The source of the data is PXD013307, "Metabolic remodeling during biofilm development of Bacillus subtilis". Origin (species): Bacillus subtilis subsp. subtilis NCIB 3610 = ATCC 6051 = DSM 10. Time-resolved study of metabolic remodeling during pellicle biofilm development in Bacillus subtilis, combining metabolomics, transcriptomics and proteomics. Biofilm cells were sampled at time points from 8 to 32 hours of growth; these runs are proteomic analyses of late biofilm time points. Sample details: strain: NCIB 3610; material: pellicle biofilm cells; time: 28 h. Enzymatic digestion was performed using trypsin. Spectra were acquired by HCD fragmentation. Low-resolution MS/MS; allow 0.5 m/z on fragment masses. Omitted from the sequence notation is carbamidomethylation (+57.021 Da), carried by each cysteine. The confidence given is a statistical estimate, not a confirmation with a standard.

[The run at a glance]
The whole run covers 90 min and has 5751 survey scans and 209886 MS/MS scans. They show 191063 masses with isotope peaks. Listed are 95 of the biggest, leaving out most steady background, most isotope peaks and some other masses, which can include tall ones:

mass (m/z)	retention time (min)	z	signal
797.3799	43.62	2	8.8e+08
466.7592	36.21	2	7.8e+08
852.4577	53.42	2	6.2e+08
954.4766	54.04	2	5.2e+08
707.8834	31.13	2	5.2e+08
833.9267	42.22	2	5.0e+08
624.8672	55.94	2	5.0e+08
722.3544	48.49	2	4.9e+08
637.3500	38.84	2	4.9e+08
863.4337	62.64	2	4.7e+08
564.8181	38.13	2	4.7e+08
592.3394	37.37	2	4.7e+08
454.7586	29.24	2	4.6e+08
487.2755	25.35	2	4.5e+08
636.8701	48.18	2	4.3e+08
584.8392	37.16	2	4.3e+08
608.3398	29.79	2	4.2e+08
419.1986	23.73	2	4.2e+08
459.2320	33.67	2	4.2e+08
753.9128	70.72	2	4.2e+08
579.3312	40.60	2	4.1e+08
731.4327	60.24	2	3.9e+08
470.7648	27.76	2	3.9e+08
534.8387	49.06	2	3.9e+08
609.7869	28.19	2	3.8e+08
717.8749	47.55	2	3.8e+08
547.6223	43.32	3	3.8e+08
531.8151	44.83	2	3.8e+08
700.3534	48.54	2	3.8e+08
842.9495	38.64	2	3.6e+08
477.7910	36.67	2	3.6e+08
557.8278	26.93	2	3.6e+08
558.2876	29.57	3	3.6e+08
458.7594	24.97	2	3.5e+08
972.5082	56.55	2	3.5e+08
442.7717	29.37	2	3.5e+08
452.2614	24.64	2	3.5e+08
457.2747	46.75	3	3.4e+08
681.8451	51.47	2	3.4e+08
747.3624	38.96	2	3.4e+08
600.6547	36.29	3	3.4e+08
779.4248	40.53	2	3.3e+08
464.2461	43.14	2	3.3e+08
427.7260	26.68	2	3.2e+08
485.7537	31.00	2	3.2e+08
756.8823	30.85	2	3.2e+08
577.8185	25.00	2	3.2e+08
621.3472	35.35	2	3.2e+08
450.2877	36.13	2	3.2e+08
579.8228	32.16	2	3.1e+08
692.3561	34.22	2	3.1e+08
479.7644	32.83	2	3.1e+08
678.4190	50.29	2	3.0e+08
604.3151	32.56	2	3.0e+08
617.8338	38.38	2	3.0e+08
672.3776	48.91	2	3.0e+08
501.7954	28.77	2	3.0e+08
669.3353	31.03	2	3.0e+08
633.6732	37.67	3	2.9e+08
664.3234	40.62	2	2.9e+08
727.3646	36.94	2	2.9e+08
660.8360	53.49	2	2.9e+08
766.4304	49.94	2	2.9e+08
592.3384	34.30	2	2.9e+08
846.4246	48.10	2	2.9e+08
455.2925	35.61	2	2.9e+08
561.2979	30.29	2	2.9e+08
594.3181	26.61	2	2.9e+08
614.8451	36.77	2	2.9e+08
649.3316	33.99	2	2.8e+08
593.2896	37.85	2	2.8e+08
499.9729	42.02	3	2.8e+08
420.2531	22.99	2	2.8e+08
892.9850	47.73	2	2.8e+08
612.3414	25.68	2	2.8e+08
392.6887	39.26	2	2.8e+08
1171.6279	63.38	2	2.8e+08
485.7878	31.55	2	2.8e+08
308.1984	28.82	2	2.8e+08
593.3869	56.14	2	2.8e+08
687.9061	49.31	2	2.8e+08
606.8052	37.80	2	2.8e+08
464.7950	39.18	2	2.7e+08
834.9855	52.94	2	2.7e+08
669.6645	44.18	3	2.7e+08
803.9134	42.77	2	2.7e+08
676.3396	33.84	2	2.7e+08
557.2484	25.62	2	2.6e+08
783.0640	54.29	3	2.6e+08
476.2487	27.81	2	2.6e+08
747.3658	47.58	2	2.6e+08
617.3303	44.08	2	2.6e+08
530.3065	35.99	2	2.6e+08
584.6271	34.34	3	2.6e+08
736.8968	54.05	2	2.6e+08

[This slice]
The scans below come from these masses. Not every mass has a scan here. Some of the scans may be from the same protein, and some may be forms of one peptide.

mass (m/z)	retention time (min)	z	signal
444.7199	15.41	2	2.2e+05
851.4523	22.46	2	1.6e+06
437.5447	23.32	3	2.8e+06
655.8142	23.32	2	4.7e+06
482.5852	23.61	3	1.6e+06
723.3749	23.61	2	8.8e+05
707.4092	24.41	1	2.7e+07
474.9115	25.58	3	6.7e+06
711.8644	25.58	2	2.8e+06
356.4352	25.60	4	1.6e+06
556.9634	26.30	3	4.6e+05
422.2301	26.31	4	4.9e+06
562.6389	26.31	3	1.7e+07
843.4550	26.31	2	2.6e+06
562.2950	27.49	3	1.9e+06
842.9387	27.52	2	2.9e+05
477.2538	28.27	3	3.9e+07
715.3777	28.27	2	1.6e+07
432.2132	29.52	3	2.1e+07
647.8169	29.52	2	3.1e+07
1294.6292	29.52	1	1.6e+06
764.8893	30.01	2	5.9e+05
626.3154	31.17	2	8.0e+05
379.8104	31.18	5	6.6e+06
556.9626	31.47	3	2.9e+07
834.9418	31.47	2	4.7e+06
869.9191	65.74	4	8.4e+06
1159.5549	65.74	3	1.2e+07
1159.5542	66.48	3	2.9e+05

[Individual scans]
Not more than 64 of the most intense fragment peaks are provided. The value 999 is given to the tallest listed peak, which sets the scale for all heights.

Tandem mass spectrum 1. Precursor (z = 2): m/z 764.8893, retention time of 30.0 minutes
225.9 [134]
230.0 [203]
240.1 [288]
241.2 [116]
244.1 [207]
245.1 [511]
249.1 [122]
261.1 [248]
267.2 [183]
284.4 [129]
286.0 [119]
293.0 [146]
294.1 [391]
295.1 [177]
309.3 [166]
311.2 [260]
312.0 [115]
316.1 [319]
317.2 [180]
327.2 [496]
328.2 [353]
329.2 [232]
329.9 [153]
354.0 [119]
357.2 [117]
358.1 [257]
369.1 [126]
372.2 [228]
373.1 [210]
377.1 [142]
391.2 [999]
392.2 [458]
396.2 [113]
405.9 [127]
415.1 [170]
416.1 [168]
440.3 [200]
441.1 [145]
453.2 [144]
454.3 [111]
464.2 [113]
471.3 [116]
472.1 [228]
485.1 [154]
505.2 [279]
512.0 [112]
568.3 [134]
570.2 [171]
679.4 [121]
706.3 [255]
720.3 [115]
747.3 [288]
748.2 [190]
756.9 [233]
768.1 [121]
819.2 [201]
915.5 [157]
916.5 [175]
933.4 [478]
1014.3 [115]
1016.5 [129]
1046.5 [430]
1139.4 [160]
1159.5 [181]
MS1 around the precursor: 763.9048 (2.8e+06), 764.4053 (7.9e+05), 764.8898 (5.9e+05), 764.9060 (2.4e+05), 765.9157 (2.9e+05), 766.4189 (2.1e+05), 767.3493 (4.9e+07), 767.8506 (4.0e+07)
Proposed sequence: [-17.0265]-QKAEEQIASGIPM[+15.9949]K, very likely, 95%
From: NADPH-dependent reductase BacG (bacG, P39644)
Matched peaks: 240.1: b2; 294.1: y2; 311.2: b3; 391.2: y3; 440.3: b4; 679.4: b6-H2O

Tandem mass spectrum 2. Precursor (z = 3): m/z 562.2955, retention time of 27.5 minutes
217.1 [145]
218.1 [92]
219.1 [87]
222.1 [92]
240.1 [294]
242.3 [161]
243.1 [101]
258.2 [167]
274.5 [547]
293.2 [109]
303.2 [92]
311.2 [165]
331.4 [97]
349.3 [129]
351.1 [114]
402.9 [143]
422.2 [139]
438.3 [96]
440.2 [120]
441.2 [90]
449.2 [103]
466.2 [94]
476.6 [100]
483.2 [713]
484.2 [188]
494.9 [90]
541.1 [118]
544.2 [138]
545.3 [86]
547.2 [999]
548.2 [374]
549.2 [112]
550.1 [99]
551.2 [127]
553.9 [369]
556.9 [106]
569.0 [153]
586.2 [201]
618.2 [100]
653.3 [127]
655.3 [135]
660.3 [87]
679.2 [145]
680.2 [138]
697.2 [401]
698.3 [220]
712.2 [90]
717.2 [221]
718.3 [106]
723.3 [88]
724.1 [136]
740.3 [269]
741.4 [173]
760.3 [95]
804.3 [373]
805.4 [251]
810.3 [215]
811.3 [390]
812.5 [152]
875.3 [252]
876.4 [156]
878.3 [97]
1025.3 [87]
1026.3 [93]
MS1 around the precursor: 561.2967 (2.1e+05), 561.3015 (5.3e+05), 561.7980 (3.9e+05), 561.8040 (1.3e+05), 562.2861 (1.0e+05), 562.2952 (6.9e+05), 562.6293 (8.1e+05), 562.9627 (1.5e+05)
Against scan 1, this peptide measures about 156.10 Da heavier. Shared peaks include scan 1's b2, b3 and b4. Shifted by that mass: that scan's y3 to 547.2 (y4 here).
Proposed sequence: [-17.0265]-QKAEEQIASGIPM[+15.9949]KR, near certain, 99%
From: NADPH-dependent reductase BacG (bacG, P39644)
Matched peaks: 222.1: b2-H2O; 240.1: b2; 274.5: y4++; 303.2: y2; 311.2: b3; 349.3: b6++; 402.9: y7++; 438.3: y8++; 440.2: b4; 494.9: y9++; 547.2: y4; 548.2: y4 M+1; 551.2: b5-H2O; 618.2: b12++; 660.3: y5; 697.2: b6; 698.3: b6 M+1; 717.2: y6; 718.3: y6 M+1; 723.3: y13++; 804.3: y7; 805.4: y7 M+1; 810.3: b7; 875.3: y8; 876.4: y8 M+1; 1025.3: b10

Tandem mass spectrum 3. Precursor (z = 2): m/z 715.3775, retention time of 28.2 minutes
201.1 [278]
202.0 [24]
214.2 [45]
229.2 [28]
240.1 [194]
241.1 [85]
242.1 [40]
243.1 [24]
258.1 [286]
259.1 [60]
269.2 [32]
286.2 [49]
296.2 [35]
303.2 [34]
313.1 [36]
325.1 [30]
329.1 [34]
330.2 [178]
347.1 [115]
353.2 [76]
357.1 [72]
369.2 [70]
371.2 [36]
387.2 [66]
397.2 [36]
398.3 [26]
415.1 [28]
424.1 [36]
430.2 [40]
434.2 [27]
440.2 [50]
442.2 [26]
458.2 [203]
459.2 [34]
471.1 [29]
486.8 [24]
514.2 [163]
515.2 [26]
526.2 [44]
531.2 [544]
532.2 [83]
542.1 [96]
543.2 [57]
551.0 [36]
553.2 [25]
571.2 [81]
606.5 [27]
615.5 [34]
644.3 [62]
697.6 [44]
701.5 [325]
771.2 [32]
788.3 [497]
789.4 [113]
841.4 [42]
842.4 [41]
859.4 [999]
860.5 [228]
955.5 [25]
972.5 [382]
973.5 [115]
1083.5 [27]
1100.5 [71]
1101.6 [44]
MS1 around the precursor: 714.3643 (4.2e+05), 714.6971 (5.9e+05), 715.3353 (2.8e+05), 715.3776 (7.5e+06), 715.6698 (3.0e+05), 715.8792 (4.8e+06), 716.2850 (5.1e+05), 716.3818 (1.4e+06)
Proposed sequence: AEEQIASGIPMKR, near certain, 99%
From: NADPH-dependent reductase BacG (bacG, P39644)
Matched peaks: 201.1: b2; 286.2: y2-NH3; 303.2: y2; 330.2: b3; 434.2: y3; 440.2: b4-H2O; 458.2: b4; 459.2: b4 M+1; 514.2: y4-NH3; 515.2: y4-NH3 M+1; 531.2: y4; 532.2: y4 M+1; 542.1: y10-H2O++; 553.2: b5-H2O; 571.2: b5; 644.3: y5; 701.5: y6; 788.3: y7; 789.4: y7 M+1; 841.4: y8-H2O; 859.4: y8; 860.5: y8 M+1; 955.5: y9-NH3; 972.5: y9; 973.5: y9 M+1; 1083.5: y10-NH3; 1100.5: y10; 1101.6: y10 M+1

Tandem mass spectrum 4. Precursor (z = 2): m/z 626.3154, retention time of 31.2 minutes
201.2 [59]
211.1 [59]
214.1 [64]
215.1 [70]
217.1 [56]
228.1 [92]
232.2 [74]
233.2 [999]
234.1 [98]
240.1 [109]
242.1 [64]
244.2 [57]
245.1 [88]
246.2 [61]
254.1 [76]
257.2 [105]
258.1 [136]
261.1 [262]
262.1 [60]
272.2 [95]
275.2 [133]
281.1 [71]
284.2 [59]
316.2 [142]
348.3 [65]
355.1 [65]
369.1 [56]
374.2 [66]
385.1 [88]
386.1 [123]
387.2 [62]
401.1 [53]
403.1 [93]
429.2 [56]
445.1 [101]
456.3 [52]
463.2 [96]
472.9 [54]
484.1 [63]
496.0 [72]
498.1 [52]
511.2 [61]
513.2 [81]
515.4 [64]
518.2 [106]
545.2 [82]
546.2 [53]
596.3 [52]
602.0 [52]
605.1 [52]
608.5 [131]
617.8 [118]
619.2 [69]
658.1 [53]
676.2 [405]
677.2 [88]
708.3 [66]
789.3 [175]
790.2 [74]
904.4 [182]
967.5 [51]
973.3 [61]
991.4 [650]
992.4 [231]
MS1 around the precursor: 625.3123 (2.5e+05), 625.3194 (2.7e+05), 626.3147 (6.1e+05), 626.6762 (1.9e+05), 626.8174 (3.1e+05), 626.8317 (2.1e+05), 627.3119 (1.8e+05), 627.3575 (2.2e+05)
Proposed sequence: FLSDLGTDQQK, near certain, 99%
From: Farnesyl diphosphate phosphatase YisP (yisP, O06728)
Matched peaks: 233.2: a2; 257.2: y2-H2O; 258.1: y2-NH3; 261.1: b2; 275.2: y2; 348.3: b3; 385.1: y3-H2O; 386.1: y3-NH3 or y7-H2O++; 403.1: y3; 445.1: b4-H2O; 463.2: b4; 518.2: y4; 619.2: y5; 676.2: y6; 677.2: y6 M+1; 789.3: y7; 790.2: y7 M+1; 904.4: y8; 973.3: y9-H2O; 991.4: y9; 992.4: y9 M+1

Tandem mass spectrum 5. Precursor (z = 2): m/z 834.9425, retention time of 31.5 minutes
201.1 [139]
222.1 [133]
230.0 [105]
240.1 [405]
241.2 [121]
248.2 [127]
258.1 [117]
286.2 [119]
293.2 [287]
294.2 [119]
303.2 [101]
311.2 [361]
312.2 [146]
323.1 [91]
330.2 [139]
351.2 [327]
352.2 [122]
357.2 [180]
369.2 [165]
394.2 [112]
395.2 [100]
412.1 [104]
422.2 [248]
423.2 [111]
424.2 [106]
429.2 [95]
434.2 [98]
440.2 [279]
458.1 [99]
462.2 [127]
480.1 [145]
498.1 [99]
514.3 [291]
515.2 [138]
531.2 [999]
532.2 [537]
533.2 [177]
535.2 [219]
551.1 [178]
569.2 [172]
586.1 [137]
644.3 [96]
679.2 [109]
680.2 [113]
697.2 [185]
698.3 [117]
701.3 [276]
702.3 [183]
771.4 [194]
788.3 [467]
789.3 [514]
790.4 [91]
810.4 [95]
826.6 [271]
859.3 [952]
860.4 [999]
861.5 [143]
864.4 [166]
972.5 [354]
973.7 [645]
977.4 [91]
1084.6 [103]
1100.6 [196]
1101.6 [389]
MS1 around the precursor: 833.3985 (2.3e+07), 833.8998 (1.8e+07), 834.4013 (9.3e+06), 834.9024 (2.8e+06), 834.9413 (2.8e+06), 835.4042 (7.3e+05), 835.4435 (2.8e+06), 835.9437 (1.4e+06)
Against scan 2, this peptide measures about 15.99 Da lighter. The peaks in common include scan 2's b2, b3, b4, b6, b7 and y2. Shifted by that mass: scan 2's y4 to 531.2, y5 to 644.3, y6 to 701.3, y7 to 788.3, y8 to 859.3.
Proposed sequence: [-17.0265]-QKAEEQIASGIPMKR, near certain, 99%
From: NADPH-dependent reductase BacG (bacG, P39644)
Matched peaks: 222.1: b2-H2O; 240.1: b2; 286.2: y2-NH3; 293.2: b3-H2O; 303.2: y2; 311.2: b3; 412.1: a4; 422.2: b4-H2O; 434.2: y3; 440.2: b4; 514.3: y4-NH3; 531.2: y4; 569.2: b5; 644.3: y5; 679.2: b6-H2O; 680.2: b6-NH3; 697.2: b6; 701.3: y6; 771.4: y7-NH3; 788.3: y7; 810.4: b7; 859.3: y8; 864.4: b8-NH3; 972.5: y9; 1100.6: y10

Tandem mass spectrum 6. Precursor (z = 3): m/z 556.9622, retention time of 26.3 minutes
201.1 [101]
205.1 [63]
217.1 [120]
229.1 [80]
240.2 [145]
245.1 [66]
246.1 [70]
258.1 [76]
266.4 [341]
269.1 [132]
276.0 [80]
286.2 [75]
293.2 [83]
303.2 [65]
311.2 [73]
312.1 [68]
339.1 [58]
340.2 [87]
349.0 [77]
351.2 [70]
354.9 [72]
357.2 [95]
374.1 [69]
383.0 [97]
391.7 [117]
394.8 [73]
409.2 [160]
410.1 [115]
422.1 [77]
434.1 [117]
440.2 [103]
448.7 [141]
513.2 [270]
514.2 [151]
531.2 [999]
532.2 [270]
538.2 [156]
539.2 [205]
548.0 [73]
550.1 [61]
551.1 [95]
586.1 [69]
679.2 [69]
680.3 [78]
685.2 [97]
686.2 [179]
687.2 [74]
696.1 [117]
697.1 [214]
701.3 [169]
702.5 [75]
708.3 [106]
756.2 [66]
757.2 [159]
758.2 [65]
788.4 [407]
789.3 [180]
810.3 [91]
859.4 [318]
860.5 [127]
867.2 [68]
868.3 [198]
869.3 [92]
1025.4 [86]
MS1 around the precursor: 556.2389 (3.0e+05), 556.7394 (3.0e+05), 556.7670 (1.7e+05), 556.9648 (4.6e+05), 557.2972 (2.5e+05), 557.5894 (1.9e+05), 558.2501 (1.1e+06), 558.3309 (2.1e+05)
The same neutral mass as scan 5, at another charge, but 5 min earlier. Shared peaks include that scan's b6, b7, y2, y3, y4, y6, y7 and y8.
Proposed sequence: [-17.0265]-QKAEEQIASGIPMKR, near certain, 99%
From: NADPH-dependent reductase BacG (bacG, P39644)
Matched peaks: 240.2: b2; 266.4: y4++; 293.2: b3-H2O; 303.2: y2; 311.2: b3; 351.2: y6++; 394.8: y7++; 422.1: b4-H2O; 434.1: y3; 440.2: b4; 513.2: b10++ or y4-H2O; 531.2: y4; 532.2: y4 M+1; 679.2: b6-H2O; 697.1: b6; 701.3: y6; 788.4: y7; 789.3: y7 M+1; 810.3: b7; 859.4: y8; 860.5: y8 M+1; 1025.4: b10

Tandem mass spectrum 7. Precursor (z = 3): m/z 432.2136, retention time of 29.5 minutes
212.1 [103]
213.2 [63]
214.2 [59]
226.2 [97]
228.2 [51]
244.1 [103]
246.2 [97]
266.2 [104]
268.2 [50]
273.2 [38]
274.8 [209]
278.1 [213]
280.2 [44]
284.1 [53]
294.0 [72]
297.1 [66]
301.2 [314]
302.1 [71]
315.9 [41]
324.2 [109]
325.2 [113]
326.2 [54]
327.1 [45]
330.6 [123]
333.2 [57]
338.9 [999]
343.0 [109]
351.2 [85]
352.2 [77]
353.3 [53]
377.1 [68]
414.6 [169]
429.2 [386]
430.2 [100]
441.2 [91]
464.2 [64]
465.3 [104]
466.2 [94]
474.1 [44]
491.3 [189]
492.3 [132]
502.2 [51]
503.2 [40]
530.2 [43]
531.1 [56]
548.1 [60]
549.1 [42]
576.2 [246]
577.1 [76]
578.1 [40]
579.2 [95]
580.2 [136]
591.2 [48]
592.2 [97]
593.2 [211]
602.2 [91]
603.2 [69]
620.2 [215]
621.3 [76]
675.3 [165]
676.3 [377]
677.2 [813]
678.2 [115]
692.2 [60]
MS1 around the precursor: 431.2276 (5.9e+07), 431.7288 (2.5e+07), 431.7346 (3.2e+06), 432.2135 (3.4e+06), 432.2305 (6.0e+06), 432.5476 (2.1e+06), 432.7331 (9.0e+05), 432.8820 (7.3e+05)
Proposed sequence: YHQFVENVMK, near certain, 99%
From: NADPH-dependent reductase BacG (bacG, P39644)
Matched peaks: 246.2: y4++; 273.2: a2; 278.1: y2; 301.2: b2; 377.1: y3; 429.2: b3; 430.2: b3 M+1; 491.3: y4; 576.2: b4; 577.1: b4 M+1; 675.3: b5

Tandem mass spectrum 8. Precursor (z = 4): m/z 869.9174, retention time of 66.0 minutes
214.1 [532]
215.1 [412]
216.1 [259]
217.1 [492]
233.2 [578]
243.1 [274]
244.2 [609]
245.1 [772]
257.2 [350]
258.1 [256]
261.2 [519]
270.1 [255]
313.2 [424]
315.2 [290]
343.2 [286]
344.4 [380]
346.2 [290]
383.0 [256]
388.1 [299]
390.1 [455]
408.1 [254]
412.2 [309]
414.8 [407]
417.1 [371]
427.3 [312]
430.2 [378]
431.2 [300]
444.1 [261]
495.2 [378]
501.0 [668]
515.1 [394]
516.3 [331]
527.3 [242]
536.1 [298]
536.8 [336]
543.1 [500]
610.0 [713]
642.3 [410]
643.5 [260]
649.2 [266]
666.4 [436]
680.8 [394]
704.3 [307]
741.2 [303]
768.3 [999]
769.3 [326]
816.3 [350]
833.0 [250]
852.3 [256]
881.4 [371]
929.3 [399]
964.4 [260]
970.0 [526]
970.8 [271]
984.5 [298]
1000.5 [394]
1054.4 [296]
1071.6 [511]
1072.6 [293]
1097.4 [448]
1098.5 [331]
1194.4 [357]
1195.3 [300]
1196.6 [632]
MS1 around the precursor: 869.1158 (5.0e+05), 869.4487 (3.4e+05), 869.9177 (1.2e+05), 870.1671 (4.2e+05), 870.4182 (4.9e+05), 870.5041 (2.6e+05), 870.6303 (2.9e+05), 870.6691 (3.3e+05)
Proposed sequence: VGSAEETAALAAFLASEEASYITGQQISADGGSM[+15.9949]K, very likely, 90%
From: NADPH-dependent reductase BacG (bacG, P39644)
Matched peaks: 244.2: b3; 315.2: b4; 444.1: b5; 495.2: y5; 610.0: y6 or b13++; 768.3: y8; 769.3: y8 M+1; 816.3: b9; 881.4: y9; 929.3: b10; 1000.5: b11; 1071.6: b12; 1072.6: b12 M+1; 1194.4: y12; 1195.3: y12 M+1

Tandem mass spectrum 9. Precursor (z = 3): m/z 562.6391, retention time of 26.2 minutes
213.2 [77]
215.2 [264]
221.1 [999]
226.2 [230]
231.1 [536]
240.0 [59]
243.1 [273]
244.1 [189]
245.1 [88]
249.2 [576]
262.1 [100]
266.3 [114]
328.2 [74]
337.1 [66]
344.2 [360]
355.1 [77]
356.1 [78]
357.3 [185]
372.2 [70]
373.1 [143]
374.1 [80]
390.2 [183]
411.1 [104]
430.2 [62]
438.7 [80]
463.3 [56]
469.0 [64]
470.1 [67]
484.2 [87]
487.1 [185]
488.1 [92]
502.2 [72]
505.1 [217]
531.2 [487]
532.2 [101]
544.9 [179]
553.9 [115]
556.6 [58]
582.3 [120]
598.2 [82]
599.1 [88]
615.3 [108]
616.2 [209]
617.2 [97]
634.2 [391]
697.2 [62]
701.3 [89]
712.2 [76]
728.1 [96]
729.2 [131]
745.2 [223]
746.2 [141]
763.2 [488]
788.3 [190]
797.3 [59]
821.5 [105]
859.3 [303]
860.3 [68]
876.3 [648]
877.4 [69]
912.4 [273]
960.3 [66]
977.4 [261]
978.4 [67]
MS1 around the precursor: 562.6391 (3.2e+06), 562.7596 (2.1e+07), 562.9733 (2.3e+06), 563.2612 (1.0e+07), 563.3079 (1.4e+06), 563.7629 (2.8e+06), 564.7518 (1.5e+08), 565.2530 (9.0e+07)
Against scan 5, the neutral mass is about 17.03 Da heavier. Shared peaks include scan 5's y4, y6, y7 and y8. Shifted by that mass: that scan's b3 to 328.2.
Proposed sequence: QKAEEQIASGIPMKR, very likely, 90%
From: NADPH-dependent reductase BacG (bacG, P39644)
Matched peaks: 240.0: b2-NH3; 266.3: y4++; 328.2: b3; 430.2: y8++; 484.2: b9-H2O++; 487.1: y9++; 531.2: y4; 532.2: y4 M+1; 556.6: precursor-H2O+++; 615.3: y11++; 697.2: b6-NH3; 701.3: y6; 788.3: y7; 859.3: y8; 860.3: y8 M+1

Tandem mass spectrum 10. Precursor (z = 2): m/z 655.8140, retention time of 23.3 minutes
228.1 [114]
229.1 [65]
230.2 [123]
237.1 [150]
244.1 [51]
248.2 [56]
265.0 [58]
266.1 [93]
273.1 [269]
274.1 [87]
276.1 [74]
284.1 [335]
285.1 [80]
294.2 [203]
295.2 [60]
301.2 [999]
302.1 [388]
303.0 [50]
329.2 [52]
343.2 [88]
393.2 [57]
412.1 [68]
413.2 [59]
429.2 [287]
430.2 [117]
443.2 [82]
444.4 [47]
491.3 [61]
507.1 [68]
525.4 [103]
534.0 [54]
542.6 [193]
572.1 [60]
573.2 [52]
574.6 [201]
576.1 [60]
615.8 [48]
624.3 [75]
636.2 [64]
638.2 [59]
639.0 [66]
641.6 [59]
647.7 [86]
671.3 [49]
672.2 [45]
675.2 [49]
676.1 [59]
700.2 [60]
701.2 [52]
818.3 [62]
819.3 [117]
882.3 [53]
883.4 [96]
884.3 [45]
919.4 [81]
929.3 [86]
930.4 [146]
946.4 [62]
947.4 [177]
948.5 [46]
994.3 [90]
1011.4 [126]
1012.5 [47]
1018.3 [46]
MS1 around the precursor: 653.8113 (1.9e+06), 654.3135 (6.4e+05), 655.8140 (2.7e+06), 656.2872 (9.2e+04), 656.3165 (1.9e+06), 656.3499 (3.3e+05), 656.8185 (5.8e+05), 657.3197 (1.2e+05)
Against scan 7, this peptide measures about 15.99 Da heavier. The peaks in common include scan 7's b2, b3 and b5. Moved by the same mass: that scan's y2 to 294.2, y3 to 393.2, y4 to 507.1.
Proposed sequence: YHQFVENVM[+15.9949]K, near certain, 99%
From: NADPH-dependent reductase BacG (bacG, P39644)
Matched peaks: 273.1: a2; 276.1: y2-H2O; 294.2: y2; 301.2: b2; 393.2: y3; 412.1: b3-NH3; 429.2: b3; 507.1: y4; 574.6: y9++; 636.2: y5; 675.2: b5; 882.3: y7

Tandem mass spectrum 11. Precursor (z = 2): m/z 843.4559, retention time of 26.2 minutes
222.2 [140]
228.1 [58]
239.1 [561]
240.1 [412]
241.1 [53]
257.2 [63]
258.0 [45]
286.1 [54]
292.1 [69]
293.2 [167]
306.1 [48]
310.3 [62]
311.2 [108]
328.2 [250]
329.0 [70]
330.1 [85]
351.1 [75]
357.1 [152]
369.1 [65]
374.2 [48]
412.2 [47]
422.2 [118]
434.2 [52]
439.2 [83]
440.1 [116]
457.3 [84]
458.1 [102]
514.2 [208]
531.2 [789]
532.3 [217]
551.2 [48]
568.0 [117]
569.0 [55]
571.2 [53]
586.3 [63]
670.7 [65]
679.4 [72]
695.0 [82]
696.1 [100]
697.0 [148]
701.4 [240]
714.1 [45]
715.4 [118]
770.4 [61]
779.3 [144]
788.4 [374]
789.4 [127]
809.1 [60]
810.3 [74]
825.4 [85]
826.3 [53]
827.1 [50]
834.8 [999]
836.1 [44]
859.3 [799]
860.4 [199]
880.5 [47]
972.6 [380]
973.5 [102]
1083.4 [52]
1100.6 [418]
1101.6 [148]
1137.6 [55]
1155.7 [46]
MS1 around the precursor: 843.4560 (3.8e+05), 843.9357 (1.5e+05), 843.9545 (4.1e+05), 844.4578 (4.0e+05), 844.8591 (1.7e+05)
The same neutral mass as scan 9, in a different charge state and at about the same time. The peaks in common include that scan's b3, y4, y6, y7 and y8.
Proposed sequence: QKAEEQIASGIPMKR, near certain, 99%
From: NADPH-dependent reductase BacG (bacG, P39644)
Matched peaks: 239.1: b2-H2O; 257.2: b2; 286.1: y2-NH3; 311.2: b3-NH3; 328.2: b3; 434.2: y3; 439.2: b4-H2O; 440.1: b4-NH3; 457.3: b4; 514.2: y4-NH3; 531.2: y4; 532.3: y4 M+1; 586.3: b5; 696.1: b6-H2O; 701.4: y6; 714.1: b6; 715.4: y13++; 779.3: y14++; 788.4: y7; 789.4: y7 M+1; 810.3: b7-NH3; 834.8: precursor-H2O++; 859.3: y8; 860.4: y8 M+1; 880.5: b8-H2O; 972.6: y9; 973.5: y9 M+1; 1100.6: y10; 1101.6: y10 M+1; 1137.6: b11-H2O; 1155.7: b11

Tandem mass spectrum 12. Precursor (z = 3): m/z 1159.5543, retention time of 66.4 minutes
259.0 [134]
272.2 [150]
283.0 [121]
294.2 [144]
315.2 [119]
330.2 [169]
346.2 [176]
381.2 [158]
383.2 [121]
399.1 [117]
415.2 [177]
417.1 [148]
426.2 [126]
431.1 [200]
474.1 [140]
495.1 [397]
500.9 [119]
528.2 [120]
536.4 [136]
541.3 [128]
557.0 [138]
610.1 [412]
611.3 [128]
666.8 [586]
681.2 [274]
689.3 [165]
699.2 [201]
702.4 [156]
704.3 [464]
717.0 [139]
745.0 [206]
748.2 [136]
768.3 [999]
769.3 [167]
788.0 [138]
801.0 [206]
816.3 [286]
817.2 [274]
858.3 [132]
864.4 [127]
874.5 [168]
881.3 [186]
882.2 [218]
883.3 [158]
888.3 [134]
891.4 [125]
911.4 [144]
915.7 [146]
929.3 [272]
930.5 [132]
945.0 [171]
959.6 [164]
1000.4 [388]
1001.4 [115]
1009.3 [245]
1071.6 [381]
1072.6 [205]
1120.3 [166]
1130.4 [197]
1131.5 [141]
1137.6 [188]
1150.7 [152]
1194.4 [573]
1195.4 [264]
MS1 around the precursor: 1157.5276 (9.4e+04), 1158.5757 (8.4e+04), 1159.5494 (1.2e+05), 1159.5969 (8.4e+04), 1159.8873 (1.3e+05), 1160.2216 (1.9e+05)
Same neutral mass as scan 8, at another charge and at about the same time. Shared peaks include that scan's b9, b10, b11, b12, y5, y8, y9 and y12.
Proposed sequence: VGSAEETAALAAFLASEEASYITGQQISADGGSM[+15.9949]K, near certain, 99%
From: NADPH-dependent reductase BacG (bacG, P39644)
Matched peaks: 294.2: y2; 315.2: b4; 495.1: y5; 610.1: y6; 611.3: y6 M+1; 681.2: y7; 768.3: y8; 769.3: y8 M+1; 816.3: b9; 874.5: b18++; 881.3: y9; 929.3: b10; 1000.4: b11; 1001.4: b11 M+1; 1009.3: y10; 1071.6: b12; 1072.6: b12 M+1; 1194.4: y12; 1195.4: y12 M+1

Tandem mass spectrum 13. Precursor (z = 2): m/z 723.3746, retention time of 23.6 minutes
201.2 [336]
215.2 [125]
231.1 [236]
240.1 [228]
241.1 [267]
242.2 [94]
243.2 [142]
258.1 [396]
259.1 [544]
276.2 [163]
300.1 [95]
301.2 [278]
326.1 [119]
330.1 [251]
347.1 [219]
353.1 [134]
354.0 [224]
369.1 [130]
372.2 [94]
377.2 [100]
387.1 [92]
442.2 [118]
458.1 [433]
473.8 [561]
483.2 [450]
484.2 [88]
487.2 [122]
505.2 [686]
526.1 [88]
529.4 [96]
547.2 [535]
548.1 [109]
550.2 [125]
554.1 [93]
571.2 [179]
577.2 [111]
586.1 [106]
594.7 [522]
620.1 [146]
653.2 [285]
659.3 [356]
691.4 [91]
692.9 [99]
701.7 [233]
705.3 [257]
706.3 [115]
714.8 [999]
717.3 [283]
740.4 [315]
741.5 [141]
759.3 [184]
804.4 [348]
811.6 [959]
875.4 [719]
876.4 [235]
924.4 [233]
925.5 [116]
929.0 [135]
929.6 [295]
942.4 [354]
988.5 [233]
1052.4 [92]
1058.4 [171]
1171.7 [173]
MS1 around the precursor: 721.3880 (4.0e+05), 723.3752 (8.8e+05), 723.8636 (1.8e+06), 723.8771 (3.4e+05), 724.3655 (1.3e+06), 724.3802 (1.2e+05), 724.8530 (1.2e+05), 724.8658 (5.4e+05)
Relative to scan 3, the neutral mass is about 15.99 Da heavier. Recurring here: scan 3's b2, b3, b4 and b5. Shifted by that mass: scan 3's y4 to 547.2, y6 to 717.3, y7 to 804.4, y8 to 875.4, y9 to 988.5.
Proposed sequence: AEEQIASGIPM[+15.9949]KR, near certain, 99%
From: NADPH-dependent reductase BacG (bacG, P39644)
Matched peaks: 201.2: b2; 330.1: b3; 458.1: b4; 547.2: y4; 548.1: y4 M+1; 571.2: b5; 717.3: y6; 804.4: y7; 875.4: y8; 876.4: y8 M+1; 988.5: y9

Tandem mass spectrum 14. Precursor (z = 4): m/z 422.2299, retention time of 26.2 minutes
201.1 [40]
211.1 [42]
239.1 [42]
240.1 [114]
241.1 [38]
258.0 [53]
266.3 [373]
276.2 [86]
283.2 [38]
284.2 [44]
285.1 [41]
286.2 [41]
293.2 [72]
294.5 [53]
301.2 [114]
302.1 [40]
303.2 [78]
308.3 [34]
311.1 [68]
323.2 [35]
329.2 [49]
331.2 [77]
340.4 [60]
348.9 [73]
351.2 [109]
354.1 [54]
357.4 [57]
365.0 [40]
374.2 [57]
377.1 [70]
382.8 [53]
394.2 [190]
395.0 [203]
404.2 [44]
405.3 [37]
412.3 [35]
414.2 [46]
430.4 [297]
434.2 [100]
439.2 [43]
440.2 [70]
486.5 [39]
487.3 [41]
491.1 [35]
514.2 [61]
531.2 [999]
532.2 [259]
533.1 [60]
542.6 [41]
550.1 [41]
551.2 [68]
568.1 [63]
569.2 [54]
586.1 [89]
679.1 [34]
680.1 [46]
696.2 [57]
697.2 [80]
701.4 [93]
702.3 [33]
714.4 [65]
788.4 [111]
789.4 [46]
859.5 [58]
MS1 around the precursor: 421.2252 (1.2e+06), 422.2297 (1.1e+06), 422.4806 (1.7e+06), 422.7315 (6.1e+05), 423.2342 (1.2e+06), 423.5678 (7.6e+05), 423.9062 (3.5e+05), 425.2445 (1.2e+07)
The same neutral mass as scan 9, in a different charge state and at about the same time. Recurring here: that scan's y4, y4++, y6, y7, y8 and y8++.
Proposed sequence: QKAEEQIASGIPMKR, near certain, 99%
From: NADPH-dependent reductase BacG (bacG, P39644)
Matched peaks: 239.1: b2-H2O; 240.1: b2-NH3; 266.3: y4++; 303.2: y2; 311.1: b3-NH3; 351.2: y6++; 395.0: y7++; 430.4: y8++; 434.2: y3; 439.2: b4-H2O; 440.2: b4-NH3; 531.2: y4; 532.2: y4 M+1; 586.1: b5; 697.2: b6-NH3; 701.4: y6; 702.3: y6 M+1; 788.4: y7; 789.4: y7 M+1; 859.5: y8

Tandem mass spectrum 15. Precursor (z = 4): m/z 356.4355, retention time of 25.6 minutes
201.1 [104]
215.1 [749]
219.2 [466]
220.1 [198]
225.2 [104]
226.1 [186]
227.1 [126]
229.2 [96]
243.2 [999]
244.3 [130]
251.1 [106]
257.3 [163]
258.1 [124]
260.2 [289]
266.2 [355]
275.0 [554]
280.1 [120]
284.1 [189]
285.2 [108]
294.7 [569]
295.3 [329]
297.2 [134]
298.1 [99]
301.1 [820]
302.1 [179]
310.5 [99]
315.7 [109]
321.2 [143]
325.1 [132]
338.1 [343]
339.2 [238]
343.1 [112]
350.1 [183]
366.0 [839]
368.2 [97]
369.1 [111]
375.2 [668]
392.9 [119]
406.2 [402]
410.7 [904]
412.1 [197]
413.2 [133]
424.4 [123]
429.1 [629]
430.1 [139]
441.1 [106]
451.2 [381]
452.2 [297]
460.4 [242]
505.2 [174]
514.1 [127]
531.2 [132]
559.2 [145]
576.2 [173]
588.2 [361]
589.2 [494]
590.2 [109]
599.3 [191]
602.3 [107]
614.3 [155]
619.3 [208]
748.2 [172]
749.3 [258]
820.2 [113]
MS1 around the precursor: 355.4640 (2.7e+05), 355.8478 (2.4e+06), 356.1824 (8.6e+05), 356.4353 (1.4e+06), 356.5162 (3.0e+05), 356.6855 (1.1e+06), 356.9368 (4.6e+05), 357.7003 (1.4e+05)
Compared with scan 7, this peptide measures about 128.09 Da heavier. The peaks in common include that scan's b2, b3 and b4. Shifted by that mass: that scan's y2 to 406.2 (y3 here), y3 to 505.2 (y4 here), y4 to 619.3 (y5 here).
Proposed sequence: YHQFVENVMKK, near certain, 99%
From: NADPH-dependent reductase BacG (bacG, P39644)
Matched peaks: 215.1: b3++; 301.1: b2; 338.1: b5++; 406.2: y3; 412.1: b3-NH3; 424.4: y7++; 429.1: b3; 430.1: b3 M+1; 505.2: y4; 559.2: b4-NH3; 576.2: b4; 619.3: y5

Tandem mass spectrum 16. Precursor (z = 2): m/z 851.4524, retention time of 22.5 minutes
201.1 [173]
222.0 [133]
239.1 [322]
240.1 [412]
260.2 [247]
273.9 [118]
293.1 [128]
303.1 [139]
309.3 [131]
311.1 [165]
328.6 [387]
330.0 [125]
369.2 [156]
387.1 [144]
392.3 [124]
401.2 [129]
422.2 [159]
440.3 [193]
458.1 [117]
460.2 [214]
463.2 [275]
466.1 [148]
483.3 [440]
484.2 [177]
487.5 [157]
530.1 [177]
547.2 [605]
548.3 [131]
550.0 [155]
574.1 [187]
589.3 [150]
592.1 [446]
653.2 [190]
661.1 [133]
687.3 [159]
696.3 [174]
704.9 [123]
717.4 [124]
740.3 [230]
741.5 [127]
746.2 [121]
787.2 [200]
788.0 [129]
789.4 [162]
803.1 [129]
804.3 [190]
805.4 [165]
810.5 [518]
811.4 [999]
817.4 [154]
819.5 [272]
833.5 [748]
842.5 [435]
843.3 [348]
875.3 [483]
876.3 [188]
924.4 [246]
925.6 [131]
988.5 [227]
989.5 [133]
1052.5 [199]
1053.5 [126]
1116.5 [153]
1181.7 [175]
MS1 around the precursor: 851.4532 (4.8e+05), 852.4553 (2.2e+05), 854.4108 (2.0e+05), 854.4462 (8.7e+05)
Relative to scan 11, this peptide measures about 15.99 Da heavier. Shifted by that mass: scan 11's y4 to 547.2, y6 to 717.4, y7 to 804.3, y8 to 875.3, y9 to 988.5.
Proposed sequence: QKAEEQIASGIPM[+15.9949]KR, near certain, 99%
From: NADPH-dependent reductase BacG (bacG, P39644)
Matched peaks: 239.1: b2-H2O; 240.1: b2-NH3; 303.1: y2; 311.1: b3-NH3; 547.2: y4; 548.3: y4 M+1; 696.3: b6-H2O; 717.4: y6; 804.3: y7; 842.5: precursor-H2O++; 843.3: precursor-NH3++; 875.3: y8; 876.3: y8 M+1; 988.5: y9; 989.5: y9 M+1; 1116.5: y10

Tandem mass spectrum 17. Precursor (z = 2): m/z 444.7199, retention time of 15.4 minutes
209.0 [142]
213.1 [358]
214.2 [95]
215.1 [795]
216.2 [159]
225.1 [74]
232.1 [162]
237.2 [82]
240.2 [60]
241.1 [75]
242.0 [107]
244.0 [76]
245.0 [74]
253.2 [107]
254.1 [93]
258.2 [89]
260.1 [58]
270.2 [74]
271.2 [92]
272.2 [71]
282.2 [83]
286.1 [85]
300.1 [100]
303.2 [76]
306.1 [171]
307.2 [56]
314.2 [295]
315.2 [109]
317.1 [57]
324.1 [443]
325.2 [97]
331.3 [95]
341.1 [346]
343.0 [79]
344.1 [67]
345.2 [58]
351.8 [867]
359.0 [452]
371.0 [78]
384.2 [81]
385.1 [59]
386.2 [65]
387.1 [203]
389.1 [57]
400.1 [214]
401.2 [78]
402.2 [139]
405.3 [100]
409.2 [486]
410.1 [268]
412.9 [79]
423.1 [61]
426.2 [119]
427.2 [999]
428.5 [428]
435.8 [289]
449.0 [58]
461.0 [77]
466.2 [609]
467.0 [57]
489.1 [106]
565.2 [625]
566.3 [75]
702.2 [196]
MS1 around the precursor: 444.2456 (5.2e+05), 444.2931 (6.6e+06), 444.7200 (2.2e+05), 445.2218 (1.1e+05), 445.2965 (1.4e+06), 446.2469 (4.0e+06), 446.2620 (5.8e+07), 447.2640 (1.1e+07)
Proposed sequence: ADHVYQR, very likely, 90%
From: Farnesyl diphosphate phosphatase YisP (yisP, O06728)
Matched peaks: 286.1: y2-NH3; 303.2: y2; 306.1: b3-H2O; 324.1: b3; 351.8: y5++; 409.2: y6++; 423.1: b4; 435.8: precursor-H2O++; 466.2: y3; 467.0: y3 M+1; 565.2: y4; 566.3: y4 M+1; 702.2: y5

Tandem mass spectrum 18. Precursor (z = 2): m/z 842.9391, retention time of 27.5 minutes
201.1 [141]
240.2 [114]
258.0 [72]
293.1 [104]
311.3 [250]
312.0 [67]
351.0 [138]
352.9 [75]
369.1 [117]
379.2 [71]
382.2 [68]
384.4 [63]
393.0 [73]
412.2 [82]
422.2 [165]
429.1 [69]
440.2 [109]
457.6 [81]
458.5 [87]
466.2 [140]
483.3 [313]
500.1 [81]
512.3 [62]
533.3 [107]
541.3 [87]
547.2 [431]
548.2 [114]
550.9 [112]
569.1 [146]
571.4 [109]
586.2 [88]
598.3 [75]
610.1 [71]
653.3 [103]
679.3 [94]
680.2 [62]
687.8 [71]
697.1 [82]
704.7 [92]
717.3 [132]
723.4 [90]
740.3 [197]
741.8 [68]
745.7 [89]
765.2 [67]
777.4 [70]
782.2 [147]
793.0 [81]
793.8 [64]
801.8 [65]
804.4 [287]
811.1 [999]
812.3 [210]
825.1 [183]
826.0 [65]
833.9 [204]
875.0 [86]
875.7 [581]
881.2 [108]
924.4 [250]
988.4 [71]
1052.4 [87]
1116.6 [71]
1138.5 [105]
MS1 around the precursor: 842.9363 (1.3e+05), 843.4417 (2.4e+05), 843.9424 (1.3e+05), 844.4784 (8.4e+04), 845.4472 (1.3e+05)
Same neutral mass as scan 2, in a different charge state and at about the same time. Shared peaks include that scan's b3, b4, b6, y4, y6, y7, y8 and y13++.
Proposed sequence: [-17.0265]-QKAEEQIASGIPM[+15.9949]KR, near certain, 99%
From: NADPH-dependent reductase BacG (bacG, P39644)
Matched peaks: 240.2: b2; 293.1: b3-H2O; 311.3: b3; 412.2: a4; 422.2: b4-H2O; 440.2: b4; 541.3: a5; 547.2: y4; 548.2: y4 M+1; 569.1: b5; 679.3: b6-H2O; 687.8: y12++; 697.1: b6; 717.3: y6; 723.4: y13++; 804.4: y7; 833.9: precursor-H2O++; 875.7: y8; 988.4: y9; 1116.6: y10; 1138.5: b11

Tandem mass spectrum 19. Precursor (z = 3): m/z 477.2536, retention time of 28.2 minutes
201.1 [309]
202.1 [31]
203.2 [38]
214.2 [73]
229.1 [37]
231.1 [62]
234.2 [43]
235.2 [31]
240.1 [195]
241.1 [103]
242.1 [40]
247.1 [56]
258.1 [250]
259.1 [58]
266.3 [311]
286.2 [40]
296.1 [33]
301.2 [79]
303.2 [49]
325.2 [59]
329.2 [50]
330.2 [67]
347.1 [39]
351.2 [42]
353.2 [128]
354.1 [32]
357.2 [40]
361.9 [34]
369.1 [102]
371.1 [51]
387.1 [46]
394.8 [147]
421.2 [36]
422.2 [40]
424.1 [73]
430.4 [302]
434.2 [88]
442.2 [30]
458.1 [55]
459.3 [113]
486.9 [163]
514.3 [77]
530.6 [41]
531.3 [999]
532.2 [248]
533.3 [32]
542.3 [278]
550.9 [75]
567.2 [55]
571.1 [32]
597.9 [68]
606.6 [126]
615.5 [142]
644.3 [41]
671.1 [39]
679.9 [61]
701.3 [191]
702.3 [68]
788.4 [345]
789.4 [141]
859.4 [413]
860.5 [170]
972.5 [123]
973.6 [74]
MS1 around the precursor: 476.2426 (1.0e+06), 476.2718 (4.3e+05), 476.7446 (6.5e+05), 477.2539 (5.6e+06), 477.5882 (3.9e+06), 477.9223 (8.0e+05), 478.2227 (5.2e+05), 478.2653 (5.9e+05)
Same neutral mass as scan 3, at another charge and at about the same time. The peaks in common include that scan's y2, y3, y4, y5, y6, y7, y8 and y9.
Proposed sequence: AEEQIASGIPMKR, near certain, 99%
From: NADPH-dependent reductase BacG (bacG, P39644)
Matched peaks: 201.1: b2; 266.3: y4++; 303.2: y2; 330.2: b3; 351.2: y6++; 394.8: y7++; 430.4: y8++; 434.2: y3; 458.1: b4; 486.9: y9++; 514.3: y4-NH3; 531.3: y4; 532.2: y4 M+1; 542.3: y10-NH3++ or y10-H2O++; 550.9: y10++; 571.1: b5; 615.5: y11++; 644.3: y5; 679.9: y12++; 701.3: y6; 702.3: y6 M+1; 788.4: y7; 789.4: y7 M+1; 859.4: y8; 860.5: y8 M+1; 972.5: y9; 973.6: y9 M+1

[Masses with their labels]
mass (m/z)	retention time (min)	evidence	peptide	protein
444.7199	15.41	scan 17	ADHVYQR	yisP
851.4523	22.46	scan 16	QKAEEQIASGIPM[+15.9949]KR	bacG
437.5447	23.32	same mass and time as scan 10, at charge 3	YHQFVENVM[+15.9949]K	bacG
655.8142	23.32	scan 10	YHQFVENVM[+15.9949]K	bacG
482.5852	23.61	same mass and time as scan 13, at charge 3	AEEQIASGIPM[+15.9949]KR	bacG
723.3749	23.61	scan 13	AEEQIASGIPM[+15.9949]KR	bacG
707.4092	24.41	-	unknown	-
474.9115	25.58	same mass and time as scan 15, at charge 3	YHQFVENVMKK	bacG
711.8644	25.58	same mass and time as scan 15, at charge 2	YHQFVENVMKK	bacG
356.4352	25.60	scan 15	YHQFVENVMKK	bacG
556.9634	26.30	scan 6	[-17.0265]-QKAEEQIASGIPMKR	bacG
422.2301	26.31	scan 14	QKAEEQIASGIPMKR	bacG
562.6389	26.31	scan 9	QKAEEQIASGIPMKR	bacG
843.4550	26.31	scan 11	QKAEEQIASGIPMKR	bacG
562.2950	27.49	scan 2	[-17.0265]-QKAEEQIASGIPM[+15.9949]KR	bacG
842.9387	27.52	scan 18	[-17.0265]-QKAEEQIASGIPM[+15.9949]KR	bacG
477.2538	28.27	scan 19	AEEQIASGIPMKR	bacG
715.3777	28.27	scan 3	AEEQIASGIPMKR	bacG
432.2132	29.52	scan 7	YHQFVENVMK	bacG
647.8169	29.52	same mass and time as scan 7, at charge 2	YHQFVENVMK	bacG
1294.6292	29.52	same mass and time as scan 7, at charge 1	YHQFVENVMK	bacG
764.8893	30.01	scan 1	[-17.0265]-QKAEEQIASGIPM[+15.9949]K	bacG
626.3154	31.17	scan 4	FLSDLGTDQQK	yisP
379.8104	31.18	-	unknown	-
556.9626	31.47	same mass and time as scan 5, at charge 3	[-17.0265]-QKAEEQIASGIPMKR	bacG
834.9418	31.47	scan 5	[-17.0265]-QKAEEQIASGIPMKR	bacG
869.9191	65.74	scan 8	VGSAEETAALAAFLASEEASYITGQQISADGGSM[+15.9949]K	bacG
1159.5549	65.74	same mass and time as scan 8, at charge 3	VGSAEETAALAAFLASEEASYITGQQISADGGSM[+15.9949]K	bacG
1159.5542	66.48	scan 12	VGSAEETAALAAFLASEEASYITGQQISADGGSM[+15.9949]K	bacG

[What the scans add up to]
- Scans 1, 2, 3, 5, 6, 7, 8, 9, 10, 11, 12, 13, 14, 15, 16, 18 and 19: 6 peptides of NADPH-dependent reductase BacG (bacG, P39644). These scans cover residues 192-202 and 208-257 of its 259 residues.
- Scans 4 and 17: 2 peptides of Farnesyl diphosphate phosphatase YisP (yisP, O06728). These scans cover residues 62-68 and 157-167 of its 267 residues.